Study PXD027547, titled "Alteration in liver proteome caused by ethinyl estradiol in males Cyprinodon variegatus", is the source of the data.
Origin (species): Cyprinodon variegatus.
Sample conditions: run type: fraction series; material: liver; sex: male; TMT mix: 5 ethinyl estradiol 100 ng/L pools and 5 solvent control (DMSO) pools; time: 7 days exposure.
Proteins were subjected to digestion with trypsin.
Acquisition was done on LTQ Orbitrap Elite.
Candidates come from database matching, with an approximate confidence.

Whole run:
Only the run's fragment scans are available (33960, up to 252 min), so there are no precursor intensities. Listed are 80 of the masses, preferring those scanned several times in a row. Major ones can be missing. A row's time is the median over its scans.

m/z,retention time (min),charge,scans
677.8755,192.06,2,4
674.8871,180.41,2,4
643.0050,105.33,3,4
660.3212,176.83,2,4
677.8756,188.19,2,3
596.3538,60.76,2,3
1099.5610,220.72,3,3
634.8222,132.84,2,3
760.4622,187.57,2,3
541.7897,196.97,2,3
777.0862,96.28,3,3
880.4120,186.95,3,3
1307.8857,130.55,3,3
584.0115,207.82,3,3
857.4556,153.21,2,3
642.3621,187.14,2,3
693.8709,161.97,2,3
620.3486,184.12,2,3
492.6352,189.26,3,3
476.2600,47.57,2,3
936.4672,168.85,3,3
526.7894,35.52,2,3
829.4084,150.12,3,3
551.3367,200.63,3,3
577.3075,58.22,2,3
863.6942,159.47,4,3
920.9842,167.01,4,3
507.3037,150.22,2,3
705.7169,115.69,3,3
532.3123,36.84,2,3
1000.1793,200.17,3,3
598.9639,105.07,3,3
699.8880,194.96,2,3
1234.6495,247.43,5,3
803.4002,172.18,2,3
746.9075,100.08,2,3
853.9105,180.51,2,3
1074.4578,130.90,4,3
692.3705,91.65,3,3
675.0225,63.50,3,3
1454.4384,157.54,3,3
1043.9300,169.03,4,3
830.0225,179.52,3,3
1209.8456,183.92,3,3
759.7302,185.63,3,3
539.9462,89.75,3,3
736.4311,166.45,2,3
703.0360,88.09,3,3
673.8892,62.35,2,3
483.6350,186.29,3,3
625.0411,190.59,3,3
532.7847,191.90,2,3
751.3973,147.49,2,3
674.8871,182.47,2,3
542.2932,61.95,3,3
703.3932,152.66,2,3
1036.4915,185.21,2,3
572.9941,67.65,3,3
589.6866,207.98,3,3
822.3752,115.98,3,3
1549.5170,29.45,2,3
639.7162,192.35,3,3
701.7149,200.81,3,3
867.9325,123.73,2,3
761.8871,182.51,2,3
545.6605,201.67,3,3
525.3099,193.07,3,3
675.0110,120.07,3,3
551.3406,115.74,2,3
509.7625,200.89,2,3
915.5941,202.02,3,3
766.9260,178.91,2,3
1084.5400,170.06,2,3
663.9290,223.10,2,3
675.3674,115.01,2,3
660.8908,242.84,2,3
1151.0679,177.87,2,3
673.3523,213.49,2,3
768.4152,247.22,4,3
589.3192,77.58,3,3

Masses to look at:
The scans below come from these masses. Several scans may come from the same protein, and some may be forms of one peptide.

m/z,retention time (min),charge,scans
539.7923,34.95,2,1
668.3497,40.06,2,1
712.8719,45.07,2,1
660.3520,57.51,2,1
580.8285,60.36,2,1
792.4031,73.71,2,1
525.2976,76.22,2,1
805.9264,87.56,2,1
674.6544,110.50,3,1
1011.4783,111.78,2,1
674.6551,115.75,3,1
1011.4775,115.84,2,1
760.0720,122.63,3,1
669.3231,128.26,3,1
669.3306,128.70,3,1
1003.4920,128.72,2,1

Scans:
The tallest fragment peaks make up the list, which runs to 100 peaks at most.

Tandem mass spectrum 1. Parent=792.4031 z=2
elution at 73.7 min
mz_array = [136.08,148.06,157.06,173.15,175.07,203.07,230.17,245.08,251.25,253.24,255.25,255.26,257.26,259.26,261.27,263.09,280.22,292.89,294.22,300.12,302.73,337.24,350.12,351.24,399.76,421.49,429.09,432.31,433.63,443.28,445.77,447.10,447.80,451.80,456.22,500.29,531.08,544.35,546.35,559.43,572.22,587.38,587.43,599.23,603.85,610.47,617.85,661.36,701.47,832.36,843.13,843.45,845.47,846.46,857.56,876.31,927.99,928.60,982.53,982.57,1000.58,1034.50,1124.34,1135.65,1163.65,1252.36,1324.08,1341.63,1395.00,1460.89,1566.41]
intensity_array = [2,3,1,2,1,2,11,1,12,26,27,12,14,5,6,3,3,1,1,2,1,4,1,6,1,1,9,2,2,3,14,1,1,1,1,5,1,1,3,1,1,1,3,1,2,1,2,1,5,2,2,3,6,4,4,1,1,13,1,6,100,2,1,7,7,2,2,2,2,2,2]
Peaks accounted for:
y(1)+ 148.06
y(2)+ 263.09
y(3)+ 350.12
b(1)+ 587.43
b(2)+ 701.47
b(5)+ 1000.58
b(6)+ 1163.65
b(7)++ 617.85
b(8)++ 661.36
y(2)-H2O+ 245.08
b(5)-H2O+ 982.57
a(1)+ 559.43
a(6)+ 1135.65
PSD internal 300.12
imm(Y) 136.08
intact tag 230.17
Interpretation: (tmt)-K(tmt)NPSDYASDE [99%]
Source protein: Cytochrome b-c1 complex subunit 8 (A0A3Q2ED52)

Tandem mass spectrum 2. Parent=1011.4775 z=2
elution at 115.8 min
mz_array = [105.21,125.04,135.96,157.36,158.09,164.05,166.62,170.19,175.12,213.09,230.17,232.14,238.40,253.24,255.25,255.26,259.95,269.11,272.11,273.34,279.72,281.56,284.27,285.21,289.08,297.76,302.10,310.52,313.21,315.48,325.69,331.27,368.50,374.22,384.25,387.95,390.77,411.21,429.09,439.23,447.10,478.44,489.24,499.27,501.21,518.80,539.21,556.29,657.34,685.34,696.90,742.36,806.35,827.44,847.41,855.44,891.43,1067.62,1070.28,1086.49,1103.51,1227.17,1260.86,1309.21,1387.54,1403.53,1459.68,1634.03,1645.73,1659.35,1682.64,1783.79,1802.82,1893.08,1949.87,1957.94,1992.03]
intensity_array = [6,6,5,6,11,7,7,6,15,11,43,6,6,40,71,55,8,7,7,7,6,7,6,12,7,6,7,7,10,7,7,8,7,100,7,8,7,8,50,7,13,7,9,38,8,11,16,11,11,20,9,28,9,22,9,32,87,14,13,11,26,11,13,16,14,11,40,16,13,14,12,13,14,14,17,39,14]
Peaks accounted for:
y(1)+ 175.12
y(2)+ 232.14
y(4)+ 374.22
y(5)+ 489.24
y(9)+ 891.43
y(11)+ 1103.51
y(15)+ 1459.68
y(17)+ 1645.73
b(6)+ 806.35
y(1)-NH3+ 158.09
y(11)-NH3+ 1086.49
b(2)-CH4SO+ 384.25
b(3)-CH4SO+ 499.27
b(4)-CH4SO+ 556.29
b(5)-CH4SO+ 685.34
b(6)-CH4SO+ 742.36
b(7)-CH4SO+ 855.44
DGE internal 302.10
intact tag 230.17
Interpretation: (tmt)-M(ox)ADGEGLPDGMTLDAAGR [99%]
Source protein: Regucalcin (A0A3Q2DD71)

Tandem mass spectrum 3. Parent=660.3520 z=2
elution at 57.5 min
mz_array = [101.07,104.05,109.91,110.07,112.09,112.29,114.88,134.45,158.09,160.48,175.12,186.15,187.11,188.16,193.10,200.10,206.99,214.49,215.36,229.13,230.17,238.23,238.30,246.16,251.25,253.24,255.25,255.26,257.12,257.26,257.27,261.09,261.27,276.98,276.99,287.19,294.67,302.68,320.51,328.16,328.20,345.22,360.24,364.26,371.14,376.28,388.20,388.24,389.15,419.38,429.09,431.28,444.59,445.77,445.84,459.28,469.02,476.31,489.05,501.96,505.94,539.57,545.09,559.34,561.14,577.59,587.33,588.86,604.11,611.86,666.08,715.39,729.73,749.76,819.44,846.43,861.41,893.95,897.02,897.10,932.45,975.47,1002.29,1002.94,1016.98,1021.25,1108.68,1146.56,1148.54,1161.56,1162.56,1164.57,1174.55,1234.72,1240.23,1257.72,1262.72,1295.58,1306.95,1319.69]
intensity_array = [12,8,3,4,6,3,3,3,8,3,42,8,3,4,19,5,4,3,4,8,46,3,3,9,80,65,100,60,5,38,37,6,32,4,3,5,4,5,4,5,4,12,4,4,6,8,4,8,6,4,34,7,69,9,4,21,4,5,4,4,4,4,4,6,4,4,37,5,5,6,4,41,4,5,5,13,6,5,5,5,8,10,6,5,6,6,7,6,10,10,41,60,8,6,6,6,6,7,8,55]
Peaks accounted for:
y(1)+ 175.12
y(2)+ 246.16
y(3)+ 345.22
y(8)+ 932.45
b(1)+ 287.19
b(2)+ 388.24
b(3)+ 459.28
b(4)+ 587.33
b(5)+ 715.39
b(6)+ 846.43
b(7)+ 975.47
y(1)-NH3+ 158.09
y(2)-NH3+ 229.13
y(3)-NH3+ 328.20
a(2)+ 360.24
a(3)+ 431.28
a(4)+ 559.34
precursor+ 1319.69
imm(Q) 101.07
imm(M) 104.05
imm(R-NH3) 112.09
intact tag 230.17
Interpretation: (tmt)-GTAQQMEVAR [99%]
Source protein: Far upstream element-binding protein 3-like (A0A3Q2FKA7)

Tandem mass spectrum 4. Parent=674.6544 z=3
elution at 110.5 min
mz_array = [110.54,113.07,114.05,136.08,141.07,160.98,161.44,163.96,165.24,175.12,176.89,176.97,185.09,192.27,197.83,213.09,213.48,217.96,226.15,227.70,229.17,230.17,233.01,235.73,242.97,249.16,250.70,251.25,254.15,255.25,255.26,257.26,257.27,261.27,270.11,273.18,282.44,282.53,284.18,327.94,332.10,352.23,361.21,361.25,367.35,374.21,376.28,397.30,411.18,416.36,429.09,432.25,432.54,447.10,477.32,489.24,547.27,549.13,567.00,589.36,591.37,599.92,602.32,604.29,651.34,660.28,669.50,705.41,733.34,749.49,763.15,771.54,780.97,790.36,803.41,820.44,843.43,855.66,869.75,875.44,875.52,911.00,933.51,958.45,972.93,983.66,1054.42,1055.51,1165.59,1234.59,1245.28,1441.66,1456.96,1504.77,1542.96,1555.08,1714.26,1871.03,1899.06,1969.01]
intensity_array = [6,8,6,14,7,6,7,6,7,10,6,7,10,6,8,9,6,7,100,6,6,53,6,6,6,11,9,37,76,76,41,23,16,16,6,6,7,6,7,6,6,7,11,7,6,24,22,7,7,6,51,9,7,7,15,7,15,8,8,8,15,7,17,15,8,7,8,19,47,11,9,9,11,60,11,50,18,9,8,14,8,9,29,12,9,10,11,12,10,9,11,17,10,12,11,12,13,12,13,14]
The same neutral mass as scan 2, at another charge, but 5 min earlier. A modification may sit on another residue here, which would move the fragments between the two sites. Shared peaks include that scan's y(1)+, y(4)+ and y(5)+.
Peaks accounted for:
y(1)+ 175.12
y(4)+ 374.21
y(5)+ 489.24
y(6)+ 602.32
b(1)+ 361.21
b(2)+ 432.25
b(3)+ 547.27
b(4)+ 604.29
b(5)+ 733.34
b(6)+ 790.36
y(9)-CH4SO+ 843.43
y(10)-CH4SO+ 958.45
y(11)-CH4SO+ 1055.51
intact tag 230.17
Interpretation: (tmt)-MADGEGLPDGM(ox)TLDAAGR [90%]
Source protein: Regucalcin (A0A3Q2DD71)

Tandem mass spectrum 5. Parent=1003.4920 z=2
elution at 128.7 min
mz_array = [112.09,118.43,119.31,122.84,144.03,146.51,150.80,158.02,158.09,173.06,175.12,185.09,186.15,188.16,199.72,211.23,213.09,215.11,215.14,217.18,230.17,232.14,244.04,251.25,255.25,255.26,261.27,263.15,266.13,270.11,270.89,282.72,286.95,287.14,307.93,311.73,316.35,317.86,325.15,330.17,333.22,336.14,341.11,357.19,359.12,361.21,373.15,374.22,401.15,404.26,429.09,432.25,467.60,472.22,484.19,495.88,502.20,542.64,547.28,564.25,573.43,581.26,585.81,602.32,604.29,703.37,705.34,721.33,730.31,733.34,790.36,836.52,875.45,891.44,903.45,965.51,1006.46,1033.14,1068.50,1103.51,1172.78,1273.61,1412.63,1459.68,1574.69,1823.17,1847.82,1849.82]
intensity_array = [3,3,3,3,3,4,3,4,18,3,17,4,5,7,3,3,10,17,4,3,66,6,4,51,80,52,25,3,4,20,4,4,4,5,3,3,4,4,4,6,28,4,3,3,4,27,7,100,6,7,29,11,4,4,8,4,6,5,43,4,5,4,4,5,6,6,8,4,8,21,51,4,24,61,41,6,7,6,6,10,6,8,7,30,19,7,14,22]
Compared with scan 2, the neutral mass is about 15.97 Da lighter. The peaks in common include that scan's y(1)+, y(2)+, y(4)+, y(9)+, y(11)+ and y(15)+.
Peaks accounted for:
y(1)+ 175.12
y(2)+ 232.14
y(4)+ 374.22
y(6)+ 602.32
y(7)+ 703.37
y(9)+ 891.44
y(10)+ 1006.46
y(11)+ 1103.51
y(13)+ 1273.61
y(15)+ 1459.68
y(16)+ 1574.69
b(1)+ 361.21
b(2)+ 432.25
b(3)+ 547.28
b(4)+ 604.29
b(5)+ 733.34
b(6)+ 790.36
b(7)+ 903.45
y(1)-NH3+ 158.09
y(2)-NH3+ 215.11
y(4)-NH3+ 357.19
y(5)-NH3+ 472.22
y(15)-H2O++ 721.33
a(1)+ 333.22
a(2)+ 404.26
a(5)+ 705.34
a(7)+ 875.45
DG internal 173.06
PD-CO internal 185.09
PD internal 213.09
TL internal 215.14
PDG internal 270.11
TLD internal 330.17
DGEG internal 359.12
PDGM internal 401.15
PDGMT internal 502.20
imm(R-NH3) 112.09
intact tag 230.17
Interpretation: (tmt)-MADGEGLPDGMTLDAAGR [90%]
Source protein: Regucalcin (A0A3Q2DD71)

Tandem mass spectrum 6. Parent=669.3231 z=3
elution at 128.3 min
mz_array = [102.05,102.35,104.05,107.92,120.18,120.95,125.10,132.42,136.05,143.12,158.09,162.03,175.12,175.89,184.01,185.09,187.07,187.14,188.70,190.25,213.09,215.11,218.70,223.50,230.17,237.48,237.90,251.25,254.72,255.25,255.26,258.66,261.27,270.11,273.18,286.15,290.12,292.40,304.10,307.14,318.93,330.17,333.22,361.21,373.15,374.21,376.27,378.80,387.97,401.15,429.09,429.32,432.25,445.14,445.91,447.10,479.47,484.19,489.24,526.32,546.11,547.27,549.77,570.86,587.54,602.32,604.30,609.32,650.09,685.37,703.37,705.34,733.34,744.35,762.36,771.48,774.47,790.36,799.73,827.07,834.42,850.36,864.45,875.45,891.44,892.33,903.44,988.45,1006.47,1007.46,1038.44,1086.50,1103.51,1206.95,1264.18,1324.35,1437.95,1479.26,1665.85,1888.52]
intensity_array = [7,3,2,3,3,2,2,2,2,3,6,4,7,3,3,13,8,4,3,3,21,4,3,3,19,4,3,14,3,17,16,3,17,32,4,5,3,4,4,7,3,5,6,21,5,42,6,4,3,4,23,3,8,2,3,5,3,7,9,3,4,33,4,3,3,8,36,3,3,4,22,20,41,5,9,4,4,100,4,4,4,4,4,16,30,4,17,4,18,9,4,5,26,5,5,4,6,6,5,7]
Same neutral mass as scan 5, at another charge and at about the same time. The peaks in common include that scan's b(7)+, y(1)+, y(4)+, y(6)+, y(7)+, y(9)+, y(10)+ and y(11)+.
Peaks accounted for:
y(1)+ 175.12
y(4)+ 374.21
y(5)+ 489.24
y(6)+ 602.32
y(7)+ 703.37
y(8)+ 834.42
y(9)+ 891.44
y(10)+ 1006.47
y(11)+ 1103.51
b(1)+ 361.21
b(2)+ 432.25
b(3)+ 547.27
b(4)+ 604.30
b(5)+ 733.34
b(6)+ 790.36
b(7)+ 903.44
y(1)-NH3+ 158.09
y(2)-NH3+ 215.11
y(3)-NH3+ 286.15
y(7)-H2O+ 685.37
y(10)-H2O+ 988.45
y(11)-NH3+ 1086.50
a(1)+ 333.22
a(5)+ 705.34
a(6)+ 762.36
a(7)+ 875.45
PD-CO internal 185.09
AD internal 187.07
PD internal 213.09
PDG internal 270.11
GMT internal 290.12
DGM internal 304.10
TLD internal 330.17
PDGM internal 401.15
imm(E) 102.05
imm(M) 104.05
intact tag 230.17
Interpretation: (tmt)-MADGEGLPDGMTLDAAGR [99%]
Source protein: Regucalcin (A0A3Q2DD71)

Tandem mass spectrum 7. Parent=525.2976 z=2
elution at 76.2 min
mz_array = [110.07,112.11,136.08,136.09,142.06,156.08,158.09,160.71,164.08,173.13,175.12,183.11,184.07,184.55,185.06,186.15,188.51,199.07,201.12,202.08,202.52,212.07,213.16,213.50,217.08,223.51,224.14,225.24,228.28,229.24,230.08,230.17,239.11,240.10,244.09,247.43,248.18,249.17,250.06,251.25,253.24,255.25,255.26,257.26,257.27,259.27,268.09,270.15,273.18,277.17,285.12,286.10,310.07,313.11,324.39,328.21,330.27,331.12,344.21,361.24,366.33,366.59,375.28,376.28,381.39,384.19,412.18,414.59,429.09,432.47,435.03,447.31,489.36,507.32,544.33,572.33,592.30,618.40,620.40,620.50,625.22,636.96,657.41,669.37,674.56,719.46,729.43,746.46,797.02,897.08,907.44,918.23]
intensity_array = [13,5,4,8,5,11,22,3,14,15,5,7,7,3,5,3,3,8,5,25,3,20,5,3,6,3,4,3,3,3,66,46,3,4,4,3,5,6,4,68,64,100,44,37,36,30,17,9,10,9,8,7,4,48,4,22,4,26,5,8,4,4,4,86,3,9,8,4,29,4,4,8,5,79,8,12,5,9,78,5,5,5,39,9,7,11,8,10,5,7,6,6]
Peaks accounted for: nothing assigned
Interpretation: unknown

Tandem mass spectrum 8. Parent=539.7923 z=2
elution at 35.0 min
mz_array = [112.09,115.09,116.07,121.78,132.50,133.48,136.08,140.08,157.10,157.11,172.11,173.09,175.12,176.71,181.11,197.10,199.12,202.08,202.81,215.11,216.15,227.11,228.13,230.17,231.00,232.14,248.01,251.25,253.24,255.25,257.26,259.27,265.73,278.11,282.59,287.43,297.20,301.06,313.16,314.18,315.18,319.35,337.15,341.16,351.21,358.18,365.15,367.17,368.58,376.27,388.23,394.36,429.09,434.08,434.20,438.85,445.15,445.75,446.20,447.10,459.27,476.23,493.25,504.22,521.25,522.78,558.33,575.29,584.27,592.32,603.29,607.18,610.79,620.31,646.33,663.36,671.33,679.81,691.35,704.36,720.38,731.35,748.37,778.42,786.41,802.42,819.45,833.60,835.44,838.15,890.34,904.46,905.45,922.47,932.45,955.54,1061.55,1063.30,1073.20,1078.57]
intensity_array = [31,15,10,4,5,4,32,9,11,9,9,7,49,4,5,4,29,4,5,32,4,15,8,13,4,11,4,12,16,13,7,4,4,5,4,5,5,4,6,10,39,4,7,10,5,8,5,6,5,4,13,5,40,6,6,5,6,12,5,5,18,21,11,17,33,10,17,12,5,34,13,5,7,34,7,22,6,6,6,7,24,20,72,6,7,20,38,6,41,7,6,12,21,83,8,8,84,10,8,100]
Peaks accounted for:
y(1)+ 175.12
y(2)+ 232.14
y(4)+ 388.23
y(5)+ 459.27
y(6)+ 558.33
y(8)+ 778.42
y(9)+ 835.44
y(10)+ 922.47
b(4)+ 358.18
b(5)+ 521.25
b(6)+ 620.31
b(7)+ 691.35
b(8)+ 748.37
b(10)+ 904.46
y(1)-H2O+ 157.11
y(2)-NH3+ 215.11
y(3)-NH3+ 314.18
y(10)-NH3+ 905.45
b(2)-NH3+ 227.11
b(4)-NH3+ 341.16
b(5)-NH3+ 504.22
b(6)-NH3+ 603.29
b(8)-NH3+ 731.35
a(2)+ 216.15
a(5)+ 493.25
a(6)+ 592.32
a(7)+ 663.36
a(8)+ 720.38
precursor+ 1078.57
SGG internal 202.08
VAG internal 228.13
GGY internal 278.11
SGGY internal 365.15
imm(R-NH3) 112.09
imm(Y) 136.08
Interpretation: RSGGYVAGVGR [99%]
Source protein: Regucalcin (A0A3Q2DD71)

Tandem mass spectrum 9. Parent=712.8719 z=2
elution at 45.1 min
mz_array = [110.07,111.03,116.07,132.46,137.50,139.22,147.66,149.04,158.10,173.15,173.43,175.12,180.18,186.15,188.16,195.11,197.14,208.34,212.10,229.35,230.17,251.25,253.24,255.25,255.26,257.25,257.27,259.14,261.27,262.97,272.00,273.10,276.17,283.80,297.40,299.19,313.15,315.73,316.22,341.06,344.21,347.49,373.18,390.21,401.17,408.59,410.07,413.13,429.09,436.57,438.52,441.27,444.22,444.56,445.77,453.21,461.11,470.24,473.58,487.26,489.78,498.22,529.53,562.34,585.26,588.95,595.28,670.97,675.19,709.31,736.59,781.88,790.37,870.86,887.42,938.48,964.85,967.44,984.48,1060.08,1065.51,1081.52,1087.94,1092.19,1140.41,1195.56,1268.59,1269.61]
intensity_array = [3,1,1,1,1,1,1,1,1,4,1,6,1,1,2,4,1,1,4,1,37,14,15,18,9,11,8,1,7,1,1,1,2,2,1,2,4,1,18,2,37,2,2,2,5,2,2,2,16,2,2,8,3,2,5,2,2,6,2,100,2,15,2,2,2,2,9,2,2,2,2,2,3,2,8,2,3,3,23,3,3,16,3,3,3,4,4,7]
Peaks accounted for:
y(1)+ 175.12
y(2)+ 276.17
y(3)+ 390.21
y(4)+ 487.26
y(7)+ 790.37
y(8)+ 887.42
y(8)++ 444.22
y(9)+ 984.48
y(10)+ 1081.52
b(1)+ 344.21
b(2)+ 441.27
b(7)+ 938.48
y(2)-NH3+ 259.14
y(3)-NH3+ 373.18
y(4)-NH3+ 470.24
y(5)-NH3+ 585.26
y(9)-NH3+ 967.44
a(1)+ 316.22
PP internal 195.11
PN internal 212.10
PNT internal 313.15
PSTD internal 401.17
PPSTD internal 498.22
PPPSTD internal 595.28
intact tag 230.17
Interpretation: (tmt)-NPPPSTDPNTR [99%]
Source protein: Far upstream element-binding protein 3-like (A0A3Q2FKA7)

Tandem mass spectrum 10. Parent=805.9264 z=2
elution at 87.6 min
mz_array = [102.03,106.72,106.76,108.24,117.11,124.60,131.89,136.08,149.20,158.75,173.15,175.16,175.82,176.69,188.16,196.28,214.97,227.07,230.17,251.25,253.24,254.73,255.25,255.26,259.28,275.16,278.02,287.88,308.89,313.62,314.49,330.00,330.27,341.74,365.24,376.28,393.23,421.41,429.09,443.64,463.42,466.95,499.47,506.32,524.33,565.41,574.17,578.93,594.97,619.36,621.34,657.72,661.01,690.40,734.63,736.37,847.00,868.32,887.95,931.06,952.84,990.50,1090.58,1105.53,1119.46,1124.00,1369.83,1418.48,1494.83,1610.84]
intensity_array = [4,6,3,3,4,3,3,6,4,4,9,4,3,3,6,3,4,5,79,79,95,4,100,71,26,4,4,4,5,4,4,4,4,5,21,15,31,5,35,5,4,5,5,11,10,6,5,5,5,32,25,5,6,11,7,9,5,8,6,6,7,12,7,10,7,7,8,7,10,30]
Peaks accounted for:
y(1)+ 376.28
y(4)+ 619.36
y(5)+ 690.40
y(8)+ 990.50
y(9)+ 1105.53
b(1)+ 393.23
b(2)+ 506.32
b(3)+ 621.34
b(4)+ 736.37
a(1)+ 365.24
precursor+ 1610.84
imm(Y) 136.08
intact tag 230.17
Interpretation: (tmt)-YLN(deam)DNAAGGEK(tmt) [99%]
Source protein: Lanosterol 14-alpha demethylase (A0A3Q2E4G2)

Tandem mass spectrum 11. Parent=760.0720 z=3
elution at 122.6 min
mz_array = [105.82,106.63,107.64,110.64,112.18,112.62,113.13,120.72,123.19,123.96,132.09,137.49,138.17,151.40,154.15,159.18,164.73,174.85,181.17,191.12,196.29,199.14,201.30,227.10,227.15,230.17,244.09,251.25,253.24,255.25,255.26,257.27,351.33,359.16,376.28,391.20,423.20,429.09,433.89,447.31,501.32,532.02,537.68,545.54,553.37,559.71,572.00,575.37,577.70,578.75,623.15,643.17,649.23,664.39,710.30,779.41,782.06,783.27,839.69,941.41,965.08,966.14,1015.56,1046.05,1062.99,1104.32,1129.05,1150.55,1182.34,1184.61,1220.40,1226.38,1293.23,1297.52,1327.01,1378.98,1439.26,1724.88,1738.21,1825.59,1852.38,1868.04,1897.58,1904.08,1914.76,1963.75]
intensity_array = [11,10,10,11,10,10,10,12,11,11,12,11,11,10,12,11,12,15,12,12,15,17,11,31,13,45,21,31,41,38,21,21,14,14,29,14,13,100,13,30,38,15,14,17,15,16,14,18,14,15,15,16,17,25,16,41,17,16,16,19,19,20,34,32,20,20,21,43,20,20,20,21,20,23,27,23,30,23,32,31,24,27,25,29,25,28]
Peaks accounted for:
y(1)+ 376.28
y(2)+ 447.31
y(3)+ 575.37
y(7)+ 1015.56
b(3)+ 501.32
b(4)+ 664.39
b(5)+ 779.41
b(9)+ 1150.55
intact tag 230.17
Interpretation: (tmt)-ISAYDQGADLPEVDQAK(tmt) [90%]
Source protein: Phospholipase A2, group XIIB (A0A3Q2CKG5)

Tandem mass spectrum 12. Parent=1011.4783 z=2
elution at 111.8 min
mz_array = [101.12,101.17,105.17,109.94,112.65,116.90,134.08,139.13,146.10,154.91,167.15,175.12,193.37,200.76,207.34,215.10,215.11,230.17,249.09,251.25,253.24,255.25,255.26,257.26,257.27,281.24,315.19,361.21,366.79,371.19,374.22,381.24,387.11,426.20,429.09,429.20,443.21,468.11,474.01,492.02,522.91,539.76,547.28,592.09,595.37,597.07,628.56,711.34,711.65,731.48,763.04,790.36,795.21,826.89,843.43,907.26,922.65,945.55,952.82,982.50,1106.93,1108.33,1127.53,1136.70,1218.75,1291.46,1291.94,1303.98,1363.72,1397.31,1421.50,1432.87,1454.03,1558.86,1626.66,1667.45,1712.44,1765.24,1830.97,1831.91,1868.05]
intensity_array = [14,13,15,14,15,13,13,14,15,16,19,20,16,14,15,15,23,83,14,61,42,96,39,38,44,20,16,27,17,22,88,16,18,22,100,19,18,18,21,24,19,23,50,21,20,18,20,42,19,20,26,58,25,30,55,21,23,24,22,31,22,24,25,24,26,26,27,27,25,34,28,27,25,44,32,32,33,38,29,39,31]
Same neutral mass as scan 4, in a different charge state. Shared peaks include scan 4's b(1)+, b(3)+, b(6)+, y(1)+ and y(4)+.
Peaks accounted for:
y(1)+ 175.12
y(4)+ 374.22
b(1)+ 361.21
b(3)+ 547.28
b(6)+ 790.36
y(2)-NH3+ 215.11
y(9)-CH4SO+ 843.43
intact tag 230.17
Interpretation: (tmt)-MADGEGLPDGM(ox)TLDAAGR [90%]
Source protein: Regucalcin (A0A3Q2DD71)

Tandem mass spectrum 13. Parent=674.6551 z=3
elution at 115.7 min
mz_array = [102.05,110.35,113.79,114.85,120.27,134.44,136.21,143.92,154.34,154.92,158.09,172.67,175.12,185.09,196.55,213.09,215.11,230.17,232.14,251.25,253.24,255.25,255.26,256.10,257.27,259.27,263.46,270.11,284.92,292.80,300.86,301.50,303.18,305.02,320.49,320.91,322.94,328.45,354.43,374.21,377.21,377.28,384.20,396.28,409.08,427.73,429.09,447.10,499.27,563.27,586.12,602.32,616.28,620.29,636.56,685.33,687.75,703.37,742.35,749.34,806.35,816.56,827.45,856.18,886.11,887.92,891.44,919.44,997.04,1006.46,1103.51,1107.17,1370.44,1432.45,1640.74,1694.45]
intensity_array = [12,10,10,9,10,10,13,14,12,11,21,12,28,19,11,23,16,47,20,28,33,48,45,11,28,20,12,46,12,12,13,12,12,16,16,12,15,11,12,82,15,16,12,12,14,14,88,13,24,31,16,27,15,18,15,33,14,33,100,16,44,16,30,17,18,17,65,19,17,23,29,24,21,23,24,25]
The same precursor as scan 4, but 5 min later. A modification may sit on another residue here, which would move the fragments between the two sites. The peaks in common include scan 4's y(1)+, y(4)+ and y(6)+.
Peaks accounted for:
y(1)+ 175.12
y(2)+ 232.14
y(3)+ 303.18
y(4)+ 374.21
y(6)+ 602.32
y(7)+ 703.37
y(9)+ 891.44
y(10)+ 1006.46
y(11)+ 1103.51
b(1)+ 377.21
b(3)+ 563.27
b(4)+ 620.29
b(5)+ 749.34
b(6)+ 806.35
b(7)+ 919.44
y(1)-NH3+ 158.09
y(2)-NH3+ 215.11
b(3)-CH4SO+ 499.27
b(5)-CH4SO+ 685.33
b(6)-CH4SO+ 742.35
PDG internal 270.11
imm(E) 102.05
intact tag 230.17
Interpretation: (tmt)-M(ox)ADGEGLPDGMTLDAAGR [99%]
Source protein: Regucalcin (A0A3Q2DD71)

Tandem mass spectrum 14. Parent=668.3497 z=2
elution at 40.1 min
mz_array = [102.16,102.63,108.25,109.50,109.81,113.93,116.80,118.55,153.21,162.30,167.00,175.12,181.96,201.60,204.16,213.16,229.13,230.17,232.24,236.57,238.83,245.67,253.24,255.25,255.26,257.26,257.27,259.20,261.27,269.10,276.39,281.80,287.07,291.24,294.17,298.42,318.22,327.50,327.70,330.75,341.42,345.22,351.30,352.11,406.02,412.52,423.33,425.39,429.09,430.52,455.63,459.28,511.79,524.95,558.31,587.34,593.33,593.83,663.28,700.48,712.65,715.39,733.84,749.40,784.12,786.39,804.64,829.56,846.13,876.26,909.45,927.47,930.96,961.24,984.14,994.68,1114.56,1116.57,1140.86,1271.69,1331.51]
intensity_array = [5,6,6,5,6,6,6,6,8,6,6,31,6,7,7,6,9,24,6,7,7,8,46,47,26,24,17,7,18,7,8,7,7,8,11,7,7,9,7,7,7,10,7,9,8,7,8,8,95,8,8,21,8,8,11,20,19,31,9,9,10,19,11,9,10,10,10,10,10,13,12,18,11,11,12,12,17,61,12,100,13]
Against scan 3, this peptide measures about 16.00 Da heavier. Recurring here: that scan's b(3)+, b(4)+, b(5)+, y(1)+ and y(3)+.
Peaks accounted for:
y(1)+ 175.12
y(3)+ 345.22
b(3)+ 459.28
b(4)+ 587.34
b(5)+ 715.39
y(2)-NH3+ 229.13
b(7)-CH4SO+ 927.47
a(1)+ 259.20
intact tag 230.17
Interpretation: (tmt)-GTAQQM(ox)EVAR [90%]
Source protein: Far upstream element-binding protein 3-like (A0A3Q2FKA7)

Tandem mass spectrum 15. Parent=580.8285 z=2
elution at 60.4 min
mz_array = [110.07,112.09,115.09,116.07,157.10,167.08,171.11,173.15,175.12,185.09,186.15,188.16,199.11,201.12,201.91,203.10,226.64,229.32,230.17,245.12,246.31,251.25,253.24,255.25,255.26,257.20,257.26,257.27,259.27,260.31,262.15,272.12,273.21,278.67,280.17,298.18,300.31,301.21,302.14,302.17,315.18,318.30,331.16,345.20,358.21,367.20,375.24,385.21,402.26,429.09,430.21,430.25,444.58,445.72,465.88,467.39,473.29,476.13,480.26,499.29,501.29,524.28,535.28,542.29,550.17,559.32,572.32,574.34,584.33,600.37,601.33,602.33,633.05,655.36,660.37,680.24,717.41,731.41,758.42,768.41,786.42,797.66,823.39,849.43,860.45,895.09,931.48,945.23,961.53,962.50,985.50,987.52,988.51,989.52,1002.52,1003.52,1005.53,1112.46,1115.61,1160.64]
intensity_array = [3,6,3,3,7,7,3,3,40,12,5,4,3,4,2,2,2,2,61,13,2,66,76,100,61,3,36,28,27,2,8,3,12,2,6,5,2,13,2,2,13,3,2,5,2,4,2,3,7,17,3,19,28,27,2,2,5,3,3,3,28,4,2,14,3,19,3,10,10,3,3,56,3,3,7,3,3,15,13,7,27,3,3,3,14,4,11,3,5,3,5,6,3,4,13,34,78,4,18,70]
Peaks accounted for:
y(1)+ 175.12
y(2)+ 262.15
y(3)+ 375.24
y(5)+ 559.32
y(5)++ 280.17
y(6)+ 660.37
y(7)+ 731.41
y(8)+ 860.45
b(1)+ 301.21
b(2)+ 430.25
b(3)+ 501.29
b(4)+ 602.33
b(6)+ 786.42
y(2)-NH3+ 245.12
y(3)-NH3+ 358.21
y(5)-NH3+ 542.29
b(4)-H2O+ 584.33
b(6)-H2O+ 768.41
a(1)+ 273.21
a(2)+ 402.26
a(3)+ 473.29
a(4)+ 574.34
a(6)+ 758.42
precursor+ 1160.64
PSI internal 298.18
EAT internal 302.14
PSIS internal 385.21
imm(R-NH3) 112.09
intact tag 230.17
Interpretation: (tmt)-AEATPSISR [99%]
Source protein: Zona occludens protein 1 (A0A3Q2EA96)

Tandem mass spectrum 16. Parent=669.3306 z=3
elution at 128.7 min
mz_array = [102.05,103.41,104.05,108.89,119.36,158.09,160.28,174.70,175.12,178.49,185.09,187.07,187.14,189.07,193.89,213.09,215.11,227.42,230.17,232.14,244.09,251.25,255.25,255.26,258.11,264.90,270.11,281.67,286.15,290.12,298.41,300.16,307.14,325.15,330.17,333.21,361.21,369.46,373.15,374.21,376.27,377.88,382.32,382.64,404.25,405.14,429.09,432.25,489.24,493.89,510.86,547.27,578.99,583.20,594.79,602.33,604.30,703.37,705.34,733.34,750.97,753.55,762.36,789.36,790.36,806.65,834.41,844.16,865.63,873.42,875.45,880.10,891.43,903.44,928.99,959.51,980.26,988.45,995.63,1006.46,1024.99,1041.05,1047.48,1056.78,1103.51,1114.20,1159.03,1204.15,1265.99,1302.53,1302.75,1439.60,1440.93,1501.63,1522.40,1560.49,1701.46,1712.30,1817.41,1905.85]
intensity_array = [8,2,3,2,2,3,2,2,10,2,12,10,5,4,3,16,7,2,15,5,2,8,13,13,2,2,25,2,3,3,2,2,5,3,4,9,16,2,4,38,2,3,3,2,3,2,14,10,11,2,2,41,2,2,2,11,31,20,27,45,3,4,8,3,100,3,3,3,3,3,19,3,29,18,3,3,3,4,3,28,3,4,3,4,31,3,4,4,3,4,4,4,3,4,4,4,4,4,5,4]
Same neutral mass as scan 5, at another charge and at about the same time. Recurring here: that scan's y(1)+, y(2)+, y(4)+, y(6)+, y(7)+, y(9)+, y(10)+ and y(11)+.
Peaks accounted for:
y(1)+ 175.12
y(2)+ 232.14
y(4)+ 374.21
y(5)+ 489.24
y(6)+ 602.33
y(7)+ 703.37
y(8)+ 834.41
y(9)+ 891.43
y(10)+ 1006.46
y(11)+ 1103.51
b(1)+ 361.21
b(2)+ 432.25
b(3)+ 547.27
b(4)+ 604.30
b(5)+ 733.34
b(6)+ 790.36
b(7)+ 903.44
y(1)-NH3+ 158.09
y(2)-NH3+ 215.11
y(3)-NH3+ 286.15
y(9)-H2O+ 873.42
y(10)-H2O+ 988.45
a(1)+ 333.21
a(2)+ 404.25
a(5)+ 705.34
a(6)+ 762.36
a(7)+ 875.45
PD-CO internal 185.09
AD internal 187.07
GM internal 189.07
PD internal 213.09
ADG internal 244.09
DAA internal 258.11
PDG internal 270.11
GMT internal 290.12
EGL internal 300.16
TLD internal 330.17
DGMT internal 405.14
imm(E) 102.05
imm(M) 104.05
intact tag 230.17
Interpretation: (tmt)-MADGEGLPDGMTLDAAGR [90%]
Source protein: Regucalcin (A0A3Q2DD71)

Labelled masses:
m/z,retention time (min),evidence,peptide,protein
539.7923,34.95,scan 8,RSGGYVAGVGR,Regucalcin (A0A3Q2DD71)
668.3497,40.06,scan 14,(tmt)-GTAQQM(ox)EVAR,Far upstream element-binding protein 3-like (A0A3Q2FKA7)
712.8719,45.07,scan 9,(tmt)-NPPPSTDPNTR,Far upstream element-binding protein 3-like (A0A3Q2FKA7)
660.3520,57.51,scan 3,(tmt)-GTAQQMEVAR,Far upstream element-binding protein 3-like (A0A3Q2FKA7)
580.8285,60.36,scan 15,(tmt)-AEATPSISR,Zona occludens protein 1 (A0A3Q2EA96)
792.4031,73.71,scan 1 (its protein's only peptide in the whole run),(tmt)-K(tmt)NPSDYASDE,Cytochrome b-c1 complex subunit 8 (A0A3Q2ED52) (rests on one peptide)
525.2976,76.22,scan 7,unknown,-
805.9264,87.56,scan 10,(tmt)-YLN(deam)DNAAGGEK(tmt),Lanosterol 14-alpha demethylase (A0A3Q2E4G2)
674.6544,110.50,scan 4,(tmt)-MADGEGLPDGM(ox)TLDAAGR,Regucalcin (A0A3Q2DD71)
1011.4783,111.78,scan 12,(tmt)-MADGEGLPDGM(ox)TLDAAGR,Regucalcin (A0A3Q2DD71)
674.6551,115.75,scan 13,(tmt)-M(ox)ADGEGLPDGMTLDAAGR,Regucalcin (A0A3Q2DD71)
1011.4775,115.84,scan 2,(tmt)-M(ox)ADGEGLPDGMTLDAAGR,Regucalcin (A0A3Q2DD71)
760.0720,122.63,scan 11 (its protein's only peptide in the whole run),(tmt)-ISAYDQGADLPEVDQAK(tmt),"Phospholipase A2, group XIIB (A0A3Q2CKG5) (rests on one peptide)"
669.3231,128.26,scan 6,(tmt)-MADGEGLPDGMTLDAAGR,Regucalcin (A0A3Q2DD71)
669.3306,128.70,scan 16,(tmt)-MADGEGLPDGMTLDAAGR,Regucalcin (A0A3Q2DD71)
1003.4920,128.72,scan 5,(tmt)-MADGEGLPDGMTLDAAGR,Regucalcin (A0A3Q2DD71)

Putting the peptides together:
- Scans 2, 4, 5, 6, 8, 12, 13 and 16: 2 peptides of Regucalcin (A0A3Q2DD71). These scans cover residues 66-76 and 195-212 of its 298 residues.
- Scans 3, 9 and 14: 2 peptides of Far upstream element-binding protein 3-like (A0A3Q2FKA7). These scans cover residues 385-395 and 401-410 of its 451 residues.